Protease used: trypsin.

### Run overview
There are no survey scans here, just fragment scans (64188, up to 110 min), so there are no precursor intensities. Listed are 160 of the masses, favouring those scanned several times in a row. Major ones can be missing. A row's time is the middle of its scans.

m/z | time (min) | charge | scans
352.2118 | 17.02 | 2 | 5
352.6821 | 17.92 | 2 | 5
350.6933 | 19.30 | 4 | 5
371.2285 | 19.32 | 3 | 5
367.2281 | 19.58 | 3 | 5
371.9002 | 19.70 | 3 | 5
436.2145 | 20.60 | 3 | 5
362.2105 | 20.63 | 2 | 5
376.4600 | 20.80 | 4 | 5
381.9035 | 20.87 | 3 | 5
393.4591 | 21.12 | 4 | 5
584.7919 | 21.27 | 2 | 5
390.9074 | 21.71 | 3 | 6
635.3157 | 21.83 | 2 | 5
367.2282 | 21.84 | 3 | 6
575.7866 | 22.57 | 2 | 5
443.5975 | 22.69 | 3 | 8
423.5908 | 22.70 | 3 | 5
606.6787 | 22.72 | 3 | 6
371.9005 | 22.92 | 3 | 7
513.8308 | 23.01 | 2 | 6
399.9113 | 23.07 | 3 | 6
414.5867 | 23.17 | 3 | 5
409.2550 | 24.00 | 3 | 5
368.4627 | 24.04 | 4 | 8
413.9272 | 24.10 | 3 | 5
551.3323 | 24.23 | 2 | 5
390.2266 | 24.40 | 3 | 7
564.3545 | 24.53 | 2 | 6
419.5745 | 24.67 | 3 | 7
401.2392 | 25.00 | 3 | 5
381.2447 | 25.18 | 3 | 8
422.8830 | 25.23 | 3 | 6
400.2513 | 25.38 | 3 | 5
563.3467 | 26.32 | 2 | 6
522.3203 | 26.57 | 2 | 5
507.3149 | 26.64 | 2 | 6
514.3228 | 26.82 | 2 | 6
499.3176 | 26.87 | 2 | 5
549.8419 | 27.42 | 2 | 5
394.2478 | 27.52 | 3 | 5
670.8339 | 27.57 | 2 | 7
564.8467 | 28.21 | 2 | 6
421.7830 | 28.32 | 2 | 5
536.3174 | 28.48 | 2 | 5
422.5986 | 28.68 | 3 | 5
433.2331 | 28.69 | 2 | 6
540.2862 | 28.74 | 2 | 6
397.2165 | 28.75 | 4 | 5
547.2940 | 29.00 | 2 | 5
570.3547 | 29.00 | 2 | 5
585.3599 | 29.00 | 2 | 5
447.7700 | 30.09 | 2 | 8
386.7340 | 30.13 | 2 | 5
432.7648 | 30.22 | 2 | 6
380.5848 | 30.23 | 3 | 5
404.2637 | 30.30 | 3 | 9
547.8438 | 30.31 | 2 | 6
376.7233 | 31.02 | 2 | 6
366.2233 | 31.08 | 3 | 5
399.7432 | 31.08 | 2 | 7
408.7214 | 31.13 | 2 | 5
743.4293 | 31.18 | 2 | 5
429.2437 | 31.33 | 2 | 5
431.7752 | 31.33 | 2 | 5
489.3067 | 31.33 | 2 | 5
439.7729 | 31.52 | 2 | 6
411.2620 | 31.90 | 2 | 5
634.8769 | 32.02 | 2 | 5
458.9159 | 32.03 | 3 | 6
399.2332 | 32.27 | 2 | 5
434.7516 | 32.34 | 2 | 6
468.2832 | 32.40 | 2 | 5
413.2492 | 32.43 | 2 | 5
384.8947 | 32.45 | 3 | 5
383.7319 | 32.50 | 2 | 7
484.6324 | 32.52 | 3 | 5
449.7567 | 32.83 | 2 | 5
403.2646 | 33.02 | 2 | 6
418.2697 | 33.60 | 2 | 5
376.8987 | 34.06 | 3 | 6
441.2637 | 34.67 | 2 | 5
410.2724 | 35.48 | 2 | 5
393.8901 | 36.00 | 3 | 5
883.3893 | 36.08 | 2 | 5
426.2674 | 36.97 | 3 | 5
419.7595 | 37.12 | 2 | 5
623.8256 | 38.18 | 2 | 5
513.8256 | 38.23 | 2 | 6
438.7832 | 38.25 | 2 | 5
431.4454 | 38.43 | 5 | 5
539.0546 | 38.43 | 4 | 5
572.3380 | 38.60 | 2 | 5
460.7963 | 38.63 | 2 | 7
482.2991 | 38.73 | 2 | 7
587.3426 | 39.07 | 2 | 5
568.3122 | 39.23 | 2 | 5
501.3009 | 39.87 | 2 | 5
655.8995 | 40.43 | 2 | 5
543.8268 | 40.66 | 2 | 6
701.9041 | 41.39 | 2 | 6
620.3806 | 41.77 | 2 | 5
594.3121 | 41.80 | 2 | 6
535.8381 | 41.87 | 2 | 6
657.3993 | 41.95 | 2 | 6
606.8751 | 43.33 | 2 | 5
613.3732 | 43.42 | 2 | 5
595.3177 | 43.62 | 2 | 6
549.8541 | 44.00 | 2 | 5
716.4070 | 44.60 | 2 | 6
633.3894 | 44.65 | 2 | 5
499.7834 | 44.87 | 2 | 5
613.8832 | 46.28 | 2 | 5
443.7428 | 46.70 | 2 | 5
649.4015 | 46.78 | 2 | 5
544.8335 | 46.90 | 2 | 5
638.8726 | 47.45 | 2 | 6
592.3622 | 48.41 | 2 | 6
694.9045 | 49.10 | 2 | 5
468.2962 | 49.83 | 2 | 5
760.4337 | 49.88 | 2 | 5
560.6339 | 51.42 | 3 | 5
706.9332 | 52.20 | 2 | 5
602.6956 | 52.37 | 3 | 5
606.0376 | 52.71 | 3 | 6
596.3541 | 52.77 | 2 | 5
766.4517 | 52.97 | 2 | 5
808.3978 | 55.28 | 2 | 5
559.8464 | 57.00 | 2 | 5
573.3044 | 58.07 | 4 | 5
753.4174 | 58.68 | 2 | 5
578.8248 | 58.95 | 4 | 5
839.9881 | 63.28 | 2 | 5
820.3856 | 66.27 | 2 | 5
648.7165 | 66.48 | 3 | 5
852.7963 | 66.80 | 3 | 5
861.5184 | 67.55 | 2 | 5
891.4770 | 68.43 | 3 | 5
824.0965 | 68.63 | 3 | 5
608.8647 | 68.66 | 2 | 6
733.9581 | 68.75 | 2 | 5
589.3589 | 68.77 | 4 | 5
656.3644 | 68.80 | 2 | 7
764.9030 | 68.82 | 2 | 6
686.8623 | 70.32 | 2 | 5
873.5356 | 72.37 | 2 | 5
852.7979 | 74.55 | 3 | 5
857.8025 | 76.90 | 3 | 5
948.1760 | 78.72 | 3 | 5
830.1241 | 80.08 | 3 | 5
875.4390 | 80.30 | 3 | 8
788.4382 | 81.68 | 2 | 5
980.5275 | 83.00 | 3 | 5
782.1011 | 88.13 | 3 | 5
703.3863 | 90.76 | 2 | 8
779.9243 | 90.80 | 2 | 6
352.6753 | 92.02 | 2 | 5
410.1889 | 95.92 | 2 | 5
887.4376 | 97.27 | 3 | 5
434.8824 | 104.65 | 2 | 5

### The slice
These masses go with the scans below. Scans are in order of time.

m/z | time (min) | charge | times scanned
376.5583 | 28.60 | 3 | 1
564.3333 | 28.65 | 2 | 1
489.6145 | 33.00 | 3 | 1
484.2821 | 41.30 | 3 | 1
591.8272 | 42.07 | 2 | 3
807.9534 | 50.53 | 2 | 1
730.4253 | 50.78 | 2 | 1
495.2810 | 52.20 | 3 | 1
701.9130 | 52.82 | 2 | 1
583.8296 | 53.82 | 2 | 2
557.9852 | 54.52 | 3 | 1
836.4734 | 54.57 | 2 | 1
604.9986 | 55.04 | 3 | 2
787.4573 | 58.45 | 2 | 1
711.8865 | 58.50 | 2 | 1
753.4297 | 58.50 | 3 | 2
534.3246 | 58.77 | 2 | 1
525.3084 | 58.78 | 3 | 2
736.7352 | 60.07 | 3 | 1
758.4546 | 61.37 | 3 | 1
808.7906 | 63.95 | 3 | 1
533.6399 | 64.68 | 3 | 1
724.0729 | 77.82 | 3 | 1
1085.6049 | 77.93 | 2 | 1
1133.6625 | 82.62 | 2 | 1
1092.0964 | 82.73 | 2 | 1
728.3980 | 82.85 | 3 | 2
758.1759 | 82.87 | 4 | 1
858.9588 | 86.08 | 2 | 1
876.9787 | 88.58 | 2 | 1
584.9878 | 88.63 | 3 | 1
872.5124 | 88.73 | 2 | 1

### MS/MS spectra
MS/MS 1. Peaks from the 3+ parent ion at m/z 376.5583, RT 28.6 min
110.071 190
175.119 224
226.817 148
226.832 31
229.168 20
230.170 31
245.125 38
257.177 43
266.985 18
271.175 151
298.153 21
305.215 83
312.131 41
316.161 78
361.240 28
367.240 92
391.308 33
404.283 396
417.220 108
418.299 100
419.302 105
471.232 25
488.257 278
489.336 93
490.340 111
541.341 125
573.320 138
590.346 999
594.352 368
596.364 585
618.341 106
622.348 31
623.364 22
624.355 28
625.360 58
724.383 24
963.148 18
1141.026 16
Best hit: [TMTpro]-VHVAAGNR (98%)
Fragment ions:
  175.119 y(1)
  417.220 y(4)
  488.257 y(5)
  724.383 y(7)
  404.283 b(1)
  541.341 b(2)
  271.175 b(2)++
  471.232 y(5)-NH3
  110.071 immonium H
  305.215 whole tag

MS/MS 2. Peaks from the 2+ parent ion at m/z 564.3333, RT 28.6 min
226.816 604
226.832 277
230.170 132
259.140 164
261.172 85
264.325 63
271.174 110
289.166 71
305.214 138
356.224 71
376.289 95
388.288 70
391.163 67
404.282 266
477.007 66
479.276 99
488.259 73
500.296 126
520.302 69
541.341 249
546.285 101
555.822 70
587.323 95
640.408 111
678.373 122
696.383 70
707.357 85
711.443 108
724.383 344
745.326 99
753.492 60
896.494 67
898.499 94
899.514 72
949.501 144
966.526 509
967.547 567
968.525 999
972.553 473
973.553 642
The same neutral mass as scan 1, in a different charge state and at about the same time. Shared peaks include scan 1's b(1), b(2), y(5) and y(7).
Best hit: [TMTpro]-VHVAAGNR (99%)
Fragment ions:
  289.166 y(2)
  488.259 y(5)
  587.323 y(6)
  724.383 y(7)
  404.282 b(1)
  541.341 b(2)
  640.408 b(3)
  711.443 b(4)
  356.224 b(4)++
  707.357 y(7)-NH3
  376.289 a(1)
  555.822 precursor-NH3++
  305.214 whole tag

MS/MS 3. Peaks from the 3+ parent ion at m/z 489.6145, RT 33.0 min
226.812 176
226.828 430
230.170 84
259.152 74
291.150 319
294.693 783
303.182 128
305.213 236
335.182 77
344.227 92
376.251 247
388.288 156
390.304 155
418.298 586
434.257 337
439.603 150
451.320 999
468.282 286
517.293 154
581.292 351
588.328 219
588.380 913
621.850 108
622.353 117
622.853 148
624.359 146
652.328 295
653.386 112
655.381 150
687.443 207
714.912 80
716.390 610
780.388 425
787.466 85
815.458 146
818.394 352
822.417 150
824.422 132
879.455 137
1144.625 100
Best hit: [TMTpro]-EM[Oxidation]AQVHK[TMTpro] (99%)
Fragment ions:
  451.320 y(1)
  588.380 y(2)
  294.693 y(2)++
  687.443 y(3)
  344.227 y(3)++
  517.293 y(6)++
  434.257 b(1)
  581.292 b(2)
  652.328 b(3)
  780.388 b(4)
  879.455 b(5)
  588.328 b(3)-CH4SO
  716.390 b(4)-CH4SO
  815.458 b(5)-CH4SO
  468.282 precursor-CH4SO+++
  305.213 whole tag

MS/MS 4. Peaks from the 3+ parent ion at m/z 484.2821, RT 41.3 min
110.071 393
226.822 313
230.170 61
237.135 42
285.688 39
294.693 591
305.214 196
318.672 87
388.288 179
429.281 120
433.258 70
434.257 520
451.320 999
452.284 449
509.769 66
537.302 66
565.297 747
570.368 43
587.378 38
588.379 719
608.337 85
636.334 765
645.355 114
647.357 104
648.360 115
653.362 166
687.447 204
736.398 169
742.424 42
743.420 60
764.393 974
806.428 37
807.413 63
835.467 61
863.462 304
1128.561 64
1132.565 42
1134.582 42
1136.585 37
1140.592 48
Compared with scan 3, this peptide measures about 16.00 Da lighter. Recurring here: that scan's b(1), y(1), y(2), y(2)++ and y(3). Moved by the same mass: scan 3's b(2) to 565.297, b(3) to 636.334, b(4) to 764.393, b(5) to 863.462.
Best hit: [TMTpro]-EMAQVHK[TMTpro] (99%)
Fragment ions:
  451.320 y(1)
  588.379 y(2)
  294.693 y(2)++
  687.447 y(3)
  434.257 b(1)
  565.297 b(2)
  636.334 b(3)
  764.393 b(4)
  863.462 b(5)
  570.368 y(2)-H2O
  537.302 a(2)
  608.337 a(3)
  736.398 a(4)
  835.467 a(5)
  237.135 internal VH
  110.071 immonium H
  305.214 whole tag

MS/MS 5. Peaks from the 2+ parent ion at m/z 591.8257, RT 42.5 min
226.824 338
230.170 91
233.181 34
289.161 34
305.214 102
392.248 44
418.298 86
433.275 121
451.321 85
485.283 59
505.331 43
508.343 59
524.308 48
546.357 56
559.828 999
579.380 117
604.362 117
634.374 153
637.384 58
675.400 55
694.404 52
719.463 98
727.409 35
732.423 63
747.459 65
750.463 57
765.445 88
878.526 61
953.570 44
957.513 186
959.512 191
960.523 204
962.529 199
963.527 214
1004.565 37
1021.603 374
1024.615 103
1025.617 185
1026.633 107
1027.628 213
Best hit: [TMTpro]-SIEIM[Oxidation]NR (90%)
Fragment ions:
  289.161 y(2)
  392.248 b(1)
  505.331 b(2)
  634.374 b(3)
  747.459 b(4)
  485.283 y(4)-CH4SO
  727.409 y(6)-CH4SO
  719.463 a(4)
  559.828 precursor-CH4SO++
  305.214 whole tag

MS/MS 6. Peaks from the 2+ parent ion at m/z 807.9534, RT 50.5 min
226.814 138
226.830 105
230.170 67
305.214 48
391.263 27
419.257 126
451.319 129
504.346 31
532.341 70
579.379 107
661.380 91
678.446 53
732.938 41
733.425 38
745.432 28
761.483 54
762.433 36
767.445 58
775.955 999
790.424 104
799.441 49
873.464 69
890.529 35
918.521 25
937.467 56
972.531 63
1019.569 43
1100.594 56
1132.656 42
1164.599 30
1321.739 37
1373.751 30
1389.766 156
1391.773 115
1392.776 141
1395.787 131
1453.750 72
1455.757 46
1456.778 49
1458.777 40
Best hit: [TMTpro]-NLEEM[Oxidation]VQK[TMTpro] (99%)
Fragment ions:
  451.319 y(1)
  579.379 y(2)
  678.446 y(3)
  419.257 b(1)
  532.341 b(2)
  661.380 b(3)
  790.424 b(4)
  937.467 b(5)
  1164.599 b(7)
  761.483 y(4)-CH4SO
  890.529 y(5)-CH4SO
  1019.569 y(6)-CH4SO
  1132.656 y(7)-CH4SO
  873.464 b(5)-CH4SO
  972.531 b(6)-CH4SO
  1100.594 b(7)-CH4SO
  391.263 a(1)
  504.346 a(2)
  762.433 a(4)
  775.955 precursor-CH4SO++
  799.441 precursor-NH3++
  305.214 whole tag

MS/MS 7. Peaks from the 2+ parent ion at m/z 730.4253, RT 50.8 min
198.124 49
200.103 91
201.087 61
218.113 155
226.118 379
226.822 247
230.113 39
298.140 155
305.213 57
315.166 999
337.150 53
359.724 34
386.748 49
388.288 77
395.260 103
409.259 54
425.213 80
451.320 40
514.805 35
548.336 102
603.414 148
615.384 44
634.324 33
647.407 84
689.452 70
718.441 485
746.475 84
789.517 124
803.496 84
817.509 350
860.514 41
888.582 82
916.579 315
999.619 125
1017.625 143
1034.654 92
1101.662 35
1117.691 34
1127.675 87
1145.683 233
Best hit: GIK[TMTpro]DVVTQPQA (99%)
Fragment ions:
  218.113 y(2)
  315.166 y(3)
  603.414 b(3)
  718.441 b(4)
  817.509 b(5)
  409.259 b(5)++
  916.579 b(6)
  1017.625 b(7)
  1145.683 b(8)
  200.103 y(2)-H2O
  201.087 y(2)-NH3
  298.140 y(3)-NH3
  425.213 y(4)-H2O
  999.619 b(7)-H2O
  1127.675 b(8)-H2O
  789.517 a(5)
  888.582 a(6)
  1117.691 a(8)
  198.124 internal QP-CO
  226.118 internal QP
  230.113 internal TQ
  548.336 internal K[TMTpro]D
  647.407 internal K[TMTpro]DV
  746.475 internal K[TMTpro]DVV
  305.213 whole tag

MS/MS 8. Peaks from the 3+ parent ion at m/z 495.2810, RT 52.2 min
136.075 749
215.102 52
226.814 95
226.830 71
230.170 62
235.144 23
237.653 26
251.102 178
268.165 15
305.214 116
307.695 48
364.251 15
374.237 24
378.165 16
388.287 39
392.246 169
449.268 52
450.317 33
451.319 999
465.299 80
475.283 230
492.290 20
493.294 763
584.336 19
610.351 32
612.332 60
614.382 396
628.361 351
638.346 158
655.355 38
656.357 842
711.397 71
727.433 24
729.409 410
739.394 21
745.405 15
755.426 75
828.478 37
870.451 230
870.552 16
Best hit: [TMTpro]-STYVDYK[TMTpro] (99%)
Fragment ions:
  451.319 y(1)
  614.382 y(2)
  307.695 y(2)++
  729.409 y(3)
  828.478 y(4)
  392.246 b(1)
  493.294 b(2)
  656.357 b(3)
  755.426 b(4)
  870.451 b(5)
  711.397 y(3)-H2O
  475.283 b(2)-H2O
  638.346 b(3)-H2O
  364.251 a(1)
  465.299 a(2)
  628.361 a(3)
  727.433 a(4)
  215.102 internal VD
  378.165 internal YVD
  136.075 immonium Y
  305.214 whole tag

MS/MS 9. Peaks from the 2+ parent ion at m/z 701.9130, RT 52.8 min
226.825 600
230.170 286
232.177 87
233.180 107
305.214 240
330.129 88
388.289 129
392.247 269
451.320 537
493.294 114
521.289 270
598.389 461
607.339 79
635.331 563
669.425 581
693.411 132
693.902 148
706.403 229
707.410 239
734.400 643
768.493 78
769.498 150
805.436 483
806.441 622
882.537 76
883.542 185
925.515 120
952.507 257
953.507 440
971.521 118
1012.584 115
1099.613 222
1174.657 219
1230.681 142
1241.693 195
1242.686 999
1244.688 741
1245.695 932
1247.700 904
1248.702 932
Best hit: [TMTpro]-SENVAFK[TMTpro] (99%)
Fragment ions:
  451.320 y(1)
  598.389 y(2)
  669.425 y(3)
  768.493 y(4)
  882.537 y(5)
  392.247 b(1)
  521.289 b(2)
  635.331 b(3)
  734.400 b(4)
  805.436 b(5)
  952.507 b(6)
  493.294 a(2)
  607.339 a(3)
  706.403 a(4)
  305.214 whole tag

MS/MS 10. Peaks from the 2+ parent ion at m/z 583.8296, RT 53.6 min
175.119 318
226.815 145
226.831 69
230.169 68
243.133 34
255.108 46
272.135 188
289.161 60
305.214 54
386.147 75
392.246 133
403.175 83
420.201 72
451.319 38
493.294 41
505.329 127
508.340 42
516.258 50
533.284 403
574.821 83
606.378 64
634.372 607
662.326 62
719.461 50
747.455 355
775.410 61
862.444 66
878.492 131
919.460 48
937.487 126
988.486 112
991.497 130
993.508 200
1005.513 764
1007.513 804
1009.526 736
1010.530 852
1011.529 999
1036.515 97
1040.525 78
Relative to scan 5, this peptide measures about 15.99 Da lighter. Recurring here: scan 5's b(1), b(2), b(3), b(4) and y(2).
Best hit: [TMTpro]-SIEIMNR (99%)
Fragment ions:
  175.119 y(1)
  289.161 y(2)
  420.201 y(3)
  533.284 y(4)
  662.326 y(5)
  775.410 y(6)
  392.246 b(1)
  505.329 b(2)
  634.372 b(3)
  747.455 b(4)
  878.492 b(5)
  272.135 y(2)-NH3
  403.175 y(3)-NH3
  516.258 y(4)-NH3
  606.378 a(3)
  719.461 a(4)
  574.821 precursor-H2O++
  305.214 whole tag

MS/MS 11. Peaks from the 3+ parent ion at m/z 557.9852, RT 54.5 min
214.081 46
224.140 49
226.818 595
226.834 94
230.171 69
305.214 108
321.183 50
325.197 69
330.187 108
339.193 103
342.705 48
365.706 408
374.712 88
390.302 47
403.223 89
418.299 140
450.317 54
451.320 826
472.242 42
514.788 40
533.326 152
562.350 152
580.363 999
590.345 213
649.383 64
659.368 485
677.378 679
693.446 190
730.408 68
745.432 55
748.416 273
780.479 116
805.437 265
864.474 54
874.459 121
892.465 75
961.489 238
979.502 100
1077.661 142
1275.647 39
Best hit: [TMTpro]-LDGSAGSSLEK[TMTpro] (99%)
Fragment ions:
  451.320 y(1)
  580.363 y(2)
  693.446 y(3)
  780.479 y(4)
  418.299 b(1)
  533.326 b(2)
  590.345 b(3)
  677.378 b(4)
  748.416 b(5)
  805.437 b(6)
  892.465 b(7)
  979.502 b(8)
  659.368 b(4)-H2O
  730.408 b(5)-H2O
  874.459 b(7)-H2O
  961.489 b(8)-H2O
  390.302 a(1)
  562.350 a(3)
  649.383 a(4)
  864.474 a(7)
  305.214 whole tag

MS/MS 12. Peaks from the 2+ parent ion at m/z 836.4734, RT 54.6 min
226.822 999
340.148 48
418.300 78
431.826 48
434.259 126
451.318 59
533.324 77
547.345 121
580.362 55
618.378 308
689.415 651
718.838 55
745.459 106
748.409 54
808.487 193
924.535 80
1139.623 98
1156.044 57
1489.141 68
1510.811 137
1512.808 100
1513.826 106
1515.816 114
The same neutral mass as scan 11, at another charge and at about the same time. The peaks in common include scan 11's b(1), b(2), b(5), y(1) and y(2).
Best hit: [TMTpro]-LDGSAGSSLEK[TMTpro] (99%)
Fragment ions:
  451.318 y(1)
  580.362 y(2)
  434.259 y(5)++
  924.535 y(6)
  1139.623 y(9)
  418.300 b(1)
  533.324 b(2)
  748.409 b(5)

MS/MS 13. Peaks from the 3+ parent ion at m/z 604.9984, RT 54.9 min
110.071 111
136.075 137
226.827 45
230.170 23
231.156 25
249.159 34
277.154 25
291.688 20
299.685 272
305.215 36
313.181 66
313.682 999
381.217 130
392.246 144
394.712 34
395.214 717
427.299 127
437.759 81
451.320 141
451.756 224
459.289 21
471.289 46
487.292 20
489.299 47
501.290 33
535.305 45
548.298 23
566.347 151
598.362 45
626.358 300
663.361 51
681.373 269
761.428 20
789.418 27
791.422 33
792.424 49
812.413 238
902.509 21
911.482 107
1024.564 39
Best hit: [TMTpro]-SPHYIVMN[Deamidated]DK[TMTpro] (99%)
Fragment ions:
  451.320 y(1)
  566.347 y(2)
  681.373 y(3)
  812.413 y(4)
  911.482 y(5)
  1024.564 y(6)
  392.246 b(1)
  489.299 b(2)
  626.358 b(3)
  313.682 b(3)++
  789.418 b(4)
  395.214 b(4)++
  902.509 b(5)
  451.756 b(5)++
  501.290 b(6)++
  663.361 y(3)-H2O
  471.289 b(2)-H2O
  598.362 a(3)
  761.428 a(4)
  249.159 internal YI-CO
  277.154 internal YI
  110.071 immonium H
  136.075 immonium Y
  305.215 whole tag

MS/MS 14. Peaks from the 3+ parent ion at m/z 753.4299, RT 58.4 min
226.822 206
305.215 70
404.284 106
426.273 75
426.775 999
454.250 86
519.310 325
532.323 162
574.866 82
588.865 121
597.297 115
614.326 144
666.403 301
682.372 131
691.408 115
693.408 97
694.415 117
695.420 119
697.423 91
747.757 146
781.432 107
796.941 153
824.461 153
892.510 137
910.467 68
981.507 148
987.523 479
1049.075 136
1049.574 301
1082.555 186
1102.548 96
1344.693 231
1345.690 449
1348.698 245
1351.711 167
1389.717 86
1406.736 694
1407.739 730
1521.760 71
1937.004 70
Best hit: [TMTpro]-K[TMTpro]DPNLTAEDVIAHAR (99%)
Fragment ions:
  454.250 y(4)
  666.403 y(6)
  781.432 y(7)
  910.467 y(8)
  981.507 y(9)
  1082.555 y(10)
  1406.736 y(13)
  1521.760 y(14)
  426.775 b(2)++
  532.323 b(4)++
  588.865 b(5)++
  796.941 b(9)++
  1389.717 y(13)-NH3
  747.757 precursor-NH3+++
  305.215 whole tag
  1407.739 y(13) 13C

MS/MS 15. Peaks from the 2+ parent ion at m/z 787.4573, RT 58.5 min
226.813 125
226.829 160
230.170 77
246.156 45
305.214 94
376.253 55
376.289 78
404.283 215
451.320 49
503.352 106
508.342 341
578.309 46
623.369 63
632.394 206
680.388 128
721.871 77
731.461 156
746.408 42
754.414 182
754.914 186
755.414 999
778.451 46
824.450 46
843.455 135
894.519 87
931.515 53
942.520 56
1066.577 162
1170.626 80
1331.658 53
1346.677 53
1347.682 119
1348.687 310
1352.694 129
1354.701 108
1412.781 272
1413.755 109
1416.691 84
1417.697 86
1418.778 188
Best hit: [TMTpro]-VVEVYGN[Deamidated]GK[TMTpro] (99%)
Fragment ions:
  451.320 y(1)
  508.342 y(2)
  623.369 y(3)
  680.388 y(4)
  843.455 y(5)
  942.520 y(6)
  1170.626 y(8)
  404.283 b(1)
  503.352 b(2)
  632.394 b(3)
  731.461 b(4)
  894.519 b(5)
  1066.577 b(7)
  376.289 a(1)
  778.451 precursor-H2O++
  305.214 whole tag

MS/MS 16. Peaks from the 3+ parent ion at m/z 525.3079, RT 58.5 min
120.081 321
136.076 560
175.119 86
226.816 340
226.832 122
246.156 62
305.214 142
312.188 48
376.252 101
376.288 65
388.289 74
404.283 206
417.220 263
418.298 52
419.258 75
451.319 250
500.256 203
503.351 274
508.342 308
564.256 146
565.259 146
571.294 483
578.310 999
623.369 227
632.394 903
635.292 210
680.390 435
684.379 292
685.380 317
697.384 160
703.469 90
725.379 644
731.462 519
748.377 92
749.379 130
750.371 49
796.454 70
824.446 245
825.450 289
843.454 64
Same neutral mass as scan 15, at another charge and at about the same time. Shared peaks include that scan's b(2), b(3), b(4), y(1), y(2), y(3), y(4) and y(5).
Best hit: [TMTpro]-VVEVYGN[Deamidated]GK[TMTpro] (99%)
Fragment ions:
  451.319 y(1)
  508.342 y(2)
  623.369 y(3)
  312.188 y(3)++
  680.390 y(4)
  843.454 y(5)
  404.283 b(1)
  503.351 b(2)
  632.394 b(3)
  731.462 b(4)
  376.288 a(1)
  703.469 a(4)
  136.076 immonium Y
  305.214 whole tag

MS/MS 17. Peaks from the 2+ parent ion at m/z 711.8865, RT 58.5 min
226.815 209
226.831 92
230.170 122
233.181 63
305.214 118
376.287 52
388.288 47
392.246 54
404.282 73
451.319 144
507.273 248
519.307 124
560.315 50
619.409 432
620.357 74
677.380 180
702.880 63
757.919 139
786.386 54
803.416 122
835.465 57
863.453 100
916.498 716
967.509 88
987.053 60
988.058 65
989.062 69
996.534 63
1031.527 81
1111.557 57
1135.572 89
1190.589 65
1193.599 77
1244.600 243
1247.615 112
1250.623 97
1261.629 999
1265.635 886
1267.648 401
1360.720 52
Best hit: [TMTpro]-SDIGWGSQIR (99%)
Fragment ions:
  560.315 y(5)
  803.416 y(7)
  916.498 y(8)
  1031.527 y(9)
  392.246 b(1)
  507.273 b(2)
  620.357 b(3)
  677.380 b(4)
  863.453 b(5)
  1135.572 b(8)
  786.386 y(7)-NH3
  835.465 a(5)
  702.880 precursor-H2O++
  305.214 whole tag

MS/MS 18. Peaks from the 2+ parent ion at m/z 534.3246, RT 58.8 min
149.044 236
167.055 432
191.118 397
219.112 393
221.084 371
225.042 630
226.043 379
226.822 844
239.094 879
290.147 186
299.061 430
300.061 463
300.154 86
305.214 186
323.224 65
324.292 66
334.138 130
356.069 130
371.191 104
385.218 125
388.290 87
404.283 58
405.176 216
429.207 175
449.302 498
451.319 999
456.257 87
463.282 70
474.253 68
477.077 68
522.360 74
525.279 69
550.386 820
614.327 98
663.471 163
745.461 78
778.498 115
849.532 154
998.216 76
Best hit: AFADIVK[TMTpro] (98%)
Fragment ions:
  451.319 y(1)
  550.386 y(2)
  663.471 y(3)
  778.498 y(4)
  849.532 y(5)
  219.112 b(2)
  290.147 b(3)
  405.176 b(4)
  191.118 a(2)
  300.154 internal ADI
  334.138 internal FAD
  305.214 whole tag

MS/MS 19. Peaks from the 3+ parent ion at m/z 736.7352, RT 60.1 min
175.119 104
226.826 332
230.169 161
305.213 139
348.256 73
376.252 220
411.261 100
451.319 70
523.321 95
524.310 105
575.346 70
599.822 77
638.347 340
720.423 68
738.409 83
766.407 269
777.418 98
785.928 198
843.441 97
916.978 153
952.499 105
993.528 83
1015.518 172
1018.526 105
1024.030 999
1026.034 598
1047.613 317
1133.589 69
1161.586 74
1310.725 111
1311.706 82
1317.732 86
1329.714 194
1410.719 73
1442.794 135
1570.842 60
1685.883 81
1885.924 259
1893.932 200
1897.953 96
Best hit: [TMTpro]-M[Oxidation]AQFVYTM[Oxidation]HRVGK[TMTpro] (30%)
Fragment ions:
  451.319 y(1)
  1047.613 y(6)
  524.310 y(6)++
  1311.706 y(8)
  1685.883 y(11)
  1161.586 b(7)
  1133.589 a(7)
  305.213 whole tag

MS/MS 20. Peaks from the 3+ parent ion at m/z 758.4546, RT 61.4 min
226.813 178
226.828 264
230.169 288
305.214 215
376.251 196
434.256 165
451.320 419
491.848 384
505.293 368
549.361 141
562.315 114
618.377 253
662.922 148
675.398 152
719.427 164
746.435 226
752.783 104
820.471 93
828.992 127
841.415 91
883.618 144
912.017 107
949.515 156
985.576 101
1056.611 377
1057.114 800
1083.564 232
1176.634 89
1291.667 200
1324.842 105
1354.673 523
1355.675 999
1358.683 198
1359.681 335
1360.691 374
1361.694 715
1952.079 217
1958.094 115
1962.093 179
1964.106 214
Best hit: [TMTpro]-AELTTEGGLDVK[TMTpro]K[TMTpro] (99%)
Fragment ions:
  451.320 y(1)
  883.618 y(2)
  491.848 y(3)++
  549.361 y(4)++
  1324.842 y(7)
  662.922 y(7)++
  376.251 b(1)
  505.293 b(2)
  618.377 b(3)
  719.427 b(4)
  820.471 b(5)
  949.515 b(6)
  1176.634 b(9)
  1291.667 b(10)
  912.017 b(12)++
  752.783 precursor-NH3+++
  305.214 whole tag
Likely interfering peptide: [TMTpro]-EAGIAPTSFYR/2 at m/z 758.41, with b(3) 562.315, b(4) 675.398, b(5) 746.435, y(7) 841.415

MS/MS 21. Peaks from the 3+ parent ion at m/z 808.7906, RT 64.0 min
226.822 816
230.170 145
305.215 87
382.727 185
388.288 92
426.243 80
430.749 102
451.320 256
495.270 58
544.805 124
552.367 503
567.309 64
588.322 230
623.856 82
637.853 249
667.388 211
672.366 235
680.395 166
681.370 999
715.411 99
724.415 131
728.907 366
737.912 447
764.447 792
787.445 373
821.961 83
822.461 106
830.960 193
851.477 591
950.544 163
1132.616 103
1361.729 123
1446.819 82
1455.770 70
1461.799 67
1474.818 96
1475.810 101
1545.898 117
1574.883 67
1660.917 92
Best hit: [TMTpro]-NLRGDEVSVSLVSPDTK[TMTpro] (99%)
Fragment ions:
  451.320 y(1)
  552.367 y(2)
  667.388 y(3)
  764.447 y(4)
  382.727 y(4)++
  851.477 y(5)
  426.243 y(5)++
  950.544 y(6)
  430.749 b(5)++
  495.270 b(6)++
  544.805 b(7)++
  588.322 b(8)++
  637.853 b(9)++
  1361.729 b(10)
  681.370 b(10)++
  1474.818 b(11)
  737.912 b(11)++
  787.445 b(12)++
  1660.917 b(13)
  830.960 b(13)++
  672.366 b(10)-H2O++
  728.907 b(11)-H2O++
  821.961 b(13)-H2O++
  1446.819 a(11)
  305.215 whole tag
  822.461 b(13)-H2O++ 13C
  1475.810 b(11) 13C

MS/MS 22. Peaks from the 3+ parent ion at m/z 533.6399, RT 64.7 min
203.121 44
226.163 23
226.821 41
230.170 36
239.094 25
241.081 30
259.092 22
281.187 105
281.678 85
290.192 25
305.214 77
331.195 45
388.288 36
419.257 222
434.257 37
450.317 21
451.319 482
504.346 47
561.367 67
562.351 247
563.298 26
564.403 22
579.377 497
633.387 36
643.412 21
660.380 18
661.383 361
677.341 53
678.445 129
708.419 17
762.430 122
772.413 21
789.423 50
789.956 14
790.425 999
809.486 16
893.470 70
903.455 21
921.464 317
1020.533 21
Relative to scan 6, this peptide measures about 15.99 Da lighter. Shared peaks include scan 6's b(1), b(3), b(4), y(1), y(2) and y(3). Moved by the same mass: scan 6's b(5) to 921.464.
Best hit: [TMTpro]-NLEEMVQK[TMTpro] (99%)
Fragment ions:
  451.319 y(1)
  226.163 y(1)++
  579.377 y(2)
  290.192 y(2)++
  678.445 y(3)
  809.486 y(4)
  419.257 b(1)
  661.383 b(3)
  790.425 b(4)
  921.464 b(5)
  1020.533 b(6)
  561.367 y(2)-H2O
  562.351 y(2)-NH3
  281.678 y(2)-NH3++
  772.413 b(4)-H2O
  903.455 b(5)-H2O
  504.346 a(2)
  633.387 a(3)
  762.430 a(4)
  893.470 a(5)
  241.081 internal EE-H2O
  259.092 internal EE
  305.214 whole tag

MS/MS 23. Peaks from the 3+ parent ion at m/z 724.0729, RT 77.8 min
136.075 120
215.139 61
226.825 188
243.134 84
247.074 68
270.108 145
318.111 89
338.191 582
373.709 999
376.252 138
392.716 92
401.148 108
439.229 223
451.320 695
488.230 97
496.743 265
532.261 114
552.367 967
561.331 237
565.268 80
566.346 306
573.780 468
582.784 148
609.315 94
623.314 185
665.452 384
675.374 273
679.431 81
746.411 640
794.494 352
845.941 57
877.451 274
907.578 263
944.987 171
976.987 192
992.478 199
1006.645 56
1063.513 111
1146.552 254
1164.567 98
Best hit: [TMTpro]-AGQNAMDATVLEITK[TMTpro] (99%)
Fragment ions:
  451.320 y(1)
  552.367 y(2)
  665.452 y(3)
  794.494 y(4)
  907.578 y(5)
  1006.645 y(6)
  376.252 b(1)
  561.331 b(3)
  675.374 b(4)
  746.411 b(5)
  877.451 b(6)
  992.478 b(7)
  1063.513 b(8)
  1164.567 b(9)
  1146.552 b(9)-H2O
  215.139 internal IT
  243.134 internal LE
  247.074 internal MD
  318.111 internal AMD

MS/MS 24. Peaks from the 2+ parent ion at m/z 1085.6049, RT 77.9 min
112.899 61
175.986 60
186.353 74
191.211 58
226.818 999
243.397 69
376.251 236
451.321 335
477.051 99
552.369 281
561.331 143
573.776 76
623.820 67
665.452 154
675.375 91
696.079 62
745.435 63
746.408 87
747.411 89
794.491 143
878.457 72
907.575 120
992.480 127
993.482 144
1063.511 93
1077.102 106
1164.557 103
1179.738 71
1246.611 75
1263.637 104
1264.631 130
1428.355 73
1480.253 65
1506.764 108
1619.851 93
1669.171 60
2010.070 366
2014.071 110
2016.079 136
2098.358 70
The same neutral mass as scan 23, at another charge and at about the same time. Recurring here: scan 23's b(7), b(8), b(9), y(1), y(2), y(3), y(4) and y(5).
Best hit: [TMTpro]-AGQNAMDATVLEITK[TMTpro] (99%)
Fragment ions:
  451.321 y(1)
  552.369 y(2)
  665.452 y(3)
  794.491 y(4)
  907.575 y(5)
  376.251 b(1)
  561.331 b(3)
  675.375 b(4)
  746.408 b(5)
  992.480 b(7)
  1063.511 b(8)
  1164.557 b(9)
  1263.637 b(10)
  1246.611 b(10)-NH3
  1077.102 precursor-NH3++
  993.482 b(7) 13C
  1264.631 b(10) 13C

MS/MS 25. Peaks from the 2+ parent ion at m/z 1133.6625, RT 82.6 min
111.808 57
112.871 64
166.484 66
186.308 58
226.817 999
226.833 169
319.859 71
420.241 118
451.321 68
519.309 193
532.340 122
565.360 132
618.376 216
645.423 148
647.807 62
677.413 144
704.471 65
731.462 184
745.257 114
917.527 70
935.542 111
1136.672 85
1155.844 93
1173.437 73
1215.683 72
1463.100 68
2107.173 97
Best hit: [TMTpro]-DVVIGETITVGELANK[TMTpro] (99%)
Fragment ions:
  451.321 y(1)
  565.360 y(2)
  935.542 y(6)
  420.241 b(1)
  519.309 b(2)
  618.376 b(3)
  731.462 b(4)
  917.527 b(6)

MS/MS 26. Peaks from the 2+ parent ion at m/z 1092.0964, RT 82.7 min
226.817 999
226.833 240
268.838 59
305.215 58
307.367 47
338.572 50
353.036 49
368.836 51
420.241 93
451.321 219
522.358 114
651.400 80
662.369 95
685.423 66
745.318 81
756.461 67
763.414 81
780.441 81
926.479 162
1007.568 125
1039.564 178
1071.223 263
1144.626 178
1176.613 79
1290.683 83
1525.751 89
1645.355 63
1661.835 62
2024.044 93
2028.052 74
Best hit: [TMTpro]-DLETYLHNIEEAK[TMTpro] (99%)
Fragment ions:
  451.321 y(1)
  522.358 y(2)
  651.400 y(3)
  780.441 y(4)
  1007.568 y(6)
  1144.626 y(7)
  420.241 b(1)
  662.369 b(3)
  763.414 b(4)
  926.479 b(5)
  1039.564 b(6)
  1176.613 b(7)
  1661.835 b(11)
  305.215 whole tag

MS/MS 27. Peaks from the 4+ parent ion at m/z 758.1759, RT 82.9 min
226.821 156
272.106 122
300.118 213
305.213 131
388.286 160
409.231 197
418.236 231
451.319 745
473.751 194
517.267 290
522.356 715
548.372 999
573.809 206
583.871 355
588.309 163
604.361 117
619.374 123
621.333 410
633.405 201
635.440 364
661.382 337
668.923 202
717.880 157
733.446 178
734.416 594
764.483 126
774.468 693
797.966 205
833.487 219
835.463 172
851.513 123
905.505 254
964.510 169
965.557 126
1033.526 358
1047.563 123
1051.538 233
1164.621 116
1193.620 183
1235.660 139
Best hit: [TMTpro]-QGMITESLAQAEEAVAK[TMTpro]DPK[TMTpro] via the M+1 peak (99%)
Fragment ions:
  451.319 y(1)
  548.372 y(2)
  583.871 y(5)++
  633.405 y(6)++
  668.923 y(7)++
  733.446 y(8)++
  797.966 y(9)++
  833.487 y(10)++
  621.333 b(3)
  734.416 b(4)
  835.463 b(5)
  964.510 b(6)
  1051.538 b(7)
  1164.621 b(8)
  1235.660 b(9)
  1033.526 b(7)-H2O
  619.374 internal AK[TMTpro]D
  305.213 whole tag

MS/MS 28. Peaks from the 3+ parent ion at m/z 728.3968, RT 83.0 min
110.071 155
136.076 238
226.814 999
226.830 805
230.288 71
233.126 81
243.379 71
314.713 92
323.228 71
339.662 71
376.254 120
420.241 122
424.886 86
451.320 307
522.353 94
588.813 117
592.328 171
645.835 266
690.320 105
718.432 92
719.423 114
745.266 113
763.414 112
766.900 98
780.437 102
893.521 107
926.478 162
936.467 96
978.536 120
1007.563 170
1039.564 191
The same neutral mass as scan 26, at another charge and at about the same time. The peaks in common include scan 26's b(1), b(4), b(5), b(6), y(1), y(2), y(4) and y(6).
Best hit: [TMTpro]-DLETYLHNIEEAK[TMTpro] (99%)
Fragment ions:
  451.320 y(1)
  522.353 y(2)
  780.437 y(4)
  893.521 y(5)
  1007.563 y(6)
  420.241 b(1)
  763.414 b(4)
  926.478 b(5)
  1039.564 b(6)
  588.813 b(7)++
  645.835 b(8)++
  766.900 b(10)++
  110.071 immonium H
  136.076 immonium Y

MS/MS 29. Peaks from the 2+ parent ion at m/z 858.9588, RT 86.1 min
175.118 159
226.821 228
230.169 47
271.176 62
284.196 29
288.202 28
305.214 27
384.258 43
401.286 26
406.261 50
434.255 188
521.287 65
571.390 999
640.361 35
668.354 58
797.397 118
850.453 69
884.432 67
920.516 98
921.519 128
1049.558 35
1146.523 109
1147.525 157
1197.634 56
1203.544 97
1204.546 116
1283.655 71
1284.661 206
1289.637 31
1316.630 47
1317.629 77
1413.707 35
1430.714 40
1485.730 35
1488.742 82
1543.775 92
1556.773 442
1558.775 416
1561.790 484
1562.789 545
Best hit: [TMTpro]-ESFESFDGLLLR (99%)
Fragment ions:
  175.118 y(1)
  288.202 y(2)
  401.286 y(3)
  571.390 y(5)
  920.516 y(8)
  1049.558 y(9)
  1283.655 y(11)
  434.255 b(1)
  521.287 b(2)
  668.354 b(3)
  797.397 b(4)
  884.432 b(5)
  1146.523 b(7)
  1203.544 b(8)
  1316.630 b(9)
  271.176 y(2)-NH3
  384.258 y(3)-NH3
  406.261 a(1)
  640.361 a(3)
  284.196 internal GLL
  305.214 whole tag
  1204.546 b(8) 13C

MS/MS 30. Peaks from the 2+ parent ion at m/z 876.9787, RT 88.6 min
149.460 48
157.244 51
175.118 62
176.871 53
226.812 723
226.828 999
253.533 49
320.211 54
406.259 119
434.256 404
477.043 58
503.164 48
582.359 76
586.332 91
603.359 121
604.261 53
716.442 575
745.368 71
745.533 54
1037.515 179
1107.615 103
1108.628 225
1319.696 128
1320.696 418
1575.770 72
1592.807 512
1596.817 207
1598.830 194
Best hit: [TMTpro]-EPDYLDIPAFLR (90%)
Fragment ions:
  175.118 y(1)
  603.359 y(5)
  716.442 y(6)
  1107.615 y(9)
  1319.696 y(11)
  434.256 b(1)
  1037.515 b(6)
  586.332 y(5)-NH3
  406.259 a(1)
  604.261 internal PDYLD

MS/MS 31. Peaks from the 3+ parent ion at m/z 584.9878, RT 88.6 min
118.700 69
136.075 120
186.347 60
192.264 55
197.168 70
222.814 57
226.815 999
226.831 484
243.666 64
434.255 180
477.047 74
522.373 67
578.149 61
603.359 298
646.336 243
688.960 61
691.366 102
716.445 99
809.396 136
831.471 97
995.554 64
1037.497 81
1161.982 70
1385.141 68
The same neutral mass as scan 30, at another charge and at about the same time. Shared peaks include that scan's b(1), b(6), y(5) and y(6).
Best hit: [TMTpro]-EPDYLDIPAFLR (99%)
Fragment ions:
  603.359 y(5)
  716.445 y(6)
  831.471 y(7)
  434.255 b(1)
  646.336 b(3)
  809.396 b(4)
  1037.497 b(6)
  136.075 immonium Y

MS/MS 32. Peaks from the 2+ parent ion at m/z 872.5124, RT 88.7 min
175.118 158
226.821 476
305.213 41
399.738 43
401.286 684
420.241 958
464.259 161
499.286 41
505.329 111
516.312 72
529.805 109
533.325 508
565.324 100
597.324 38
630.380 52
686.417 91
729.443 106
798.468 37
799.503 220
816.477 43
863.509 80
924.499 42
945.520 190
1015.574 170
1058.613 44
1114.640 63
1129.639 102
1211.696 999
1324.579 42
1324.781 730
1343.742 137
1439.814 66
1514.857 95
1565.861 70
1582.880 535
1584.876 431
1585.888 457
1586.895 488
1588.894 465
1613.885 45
Best hit: [TMTpro]-DIPVSEIAVDLIR (99%)
Fragment ions:
  175.118 y(1)
  401.286 y(3)
  516.312 y(4)
  686.417 y(6)
  799.503 y(7)
  1015.574 y(9)
  1114.640 y(10)
  1211.696 y(11)
  1324.781 y(12)
  420.241 b(1)
  533.325 b(2)
  630.380 b(3)
  729.443 b(4)
  816.477 b(5)
  945.520 b(6)
  1129.639 b(8)
  1343.742 b(10)
  499.286 y(4)-NH3
  798.468 b(5)-H2O
  505.329 a(2)
  863.509 precursor-H2O++
  597.324 internal PVSEIA
  305.213 whole tag

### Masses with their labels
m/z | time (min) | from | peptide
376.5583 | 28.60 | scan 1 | [TMTpro]-VHVAAGNR
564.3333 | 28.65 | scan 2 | [TMTpro]-VHVAAGNR
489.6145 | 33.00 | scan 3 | [TMTpro]-EM[Oxidation]AQVHK[TMTpro]
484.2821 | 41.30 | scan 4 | [TMTpro]-EMAQVHK[TMTpro]
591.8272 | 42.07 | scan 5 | [TMTpro]-SIEIM[Oxidation]NR
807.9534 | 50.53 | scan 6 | [TMTpro]-NLEEM[Oxidation]VQK[TMTpro]
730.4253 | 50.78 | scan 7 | GIK[TMTpro]DVVTQPQA
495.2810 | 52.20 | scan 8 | [TMTpro]-STYVDYK[TMTpro]
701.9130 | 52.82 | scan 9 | [TMTpro]-SENVAFK[TMTpro]
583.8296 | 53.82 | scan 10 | [TMTpro]-SIEIMNR
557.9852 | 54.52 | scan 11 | [TMTpro]-LDGSAGSSLEK[TMTpro]
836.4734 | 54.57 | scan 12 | [TMTpro]-LDGSAGSSLEK[TMTpro]
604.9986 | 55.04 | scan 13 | [TMTpro]-SPHYIVMN[Deamidated]DK[TMTpro]
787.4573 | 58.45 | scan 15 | [TMTpro]-VVEVYGN[Deamidated]GK[TMTpro]
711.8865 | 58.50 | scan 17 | [TMTpro]-SDIGWGSQIR
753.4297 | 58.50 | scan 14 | [TMTpro]-K[TMTpro]DPNLTAEDVIAHAR
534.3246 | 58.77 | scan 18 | AFADIVK[TMTpro]
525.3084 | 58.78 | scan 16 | [TMTpro]-VVEVYGN[Deamidated]GK[TMTpro]
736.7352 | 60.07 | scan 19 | [TMTpro]-M[Oxidation]AQFVYTM[Oxidation]HRVGK[TMTpro] (only a guess)
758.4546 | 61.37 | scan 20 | [TMTpro]-AELTTEGGLDVK[TMTpro]K[TMTpro]
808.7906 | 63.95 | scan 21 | [TMTpro]-NLRGDEVSVSLVSPDTK[TMTpro]
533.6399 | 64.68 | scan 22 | [TMTpro]-NLEEMVQK[TMTpro]
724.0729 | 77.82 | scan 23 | [TMTpro]-AGQNAMDATVLEITK[TMTpro]
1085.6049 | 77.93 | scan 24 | [TMTpro]-AGQNAMDATVLEITK[TMTpro]
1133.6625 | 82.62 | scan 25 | [TMTpro]-DVVIGETITVGELANK[TMTpro]
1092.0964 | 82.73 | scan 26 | [TMTpro]-DLETYLHNIEEAK[TMTpro]
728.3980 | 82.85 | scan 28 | [TMTpro]-DLETYLHNIEEAK[TMTpro]
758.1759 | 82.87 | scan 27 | [TMTpro]-QGMITESLAQAEEAVAK[TMTpro]DPK[TMTpro] via the M+1 peak
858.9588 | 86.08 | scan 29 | [TMTpro]-ESFESFDGLLLR
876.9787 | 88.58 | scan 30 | [TMTpro]-EPDYLDIPAFLR
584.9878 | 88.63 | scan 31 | [TMTpro]-EPDYLDIPAFLR
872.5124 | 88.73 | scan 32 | [TMTpro]-DIPVSEIAVDLIR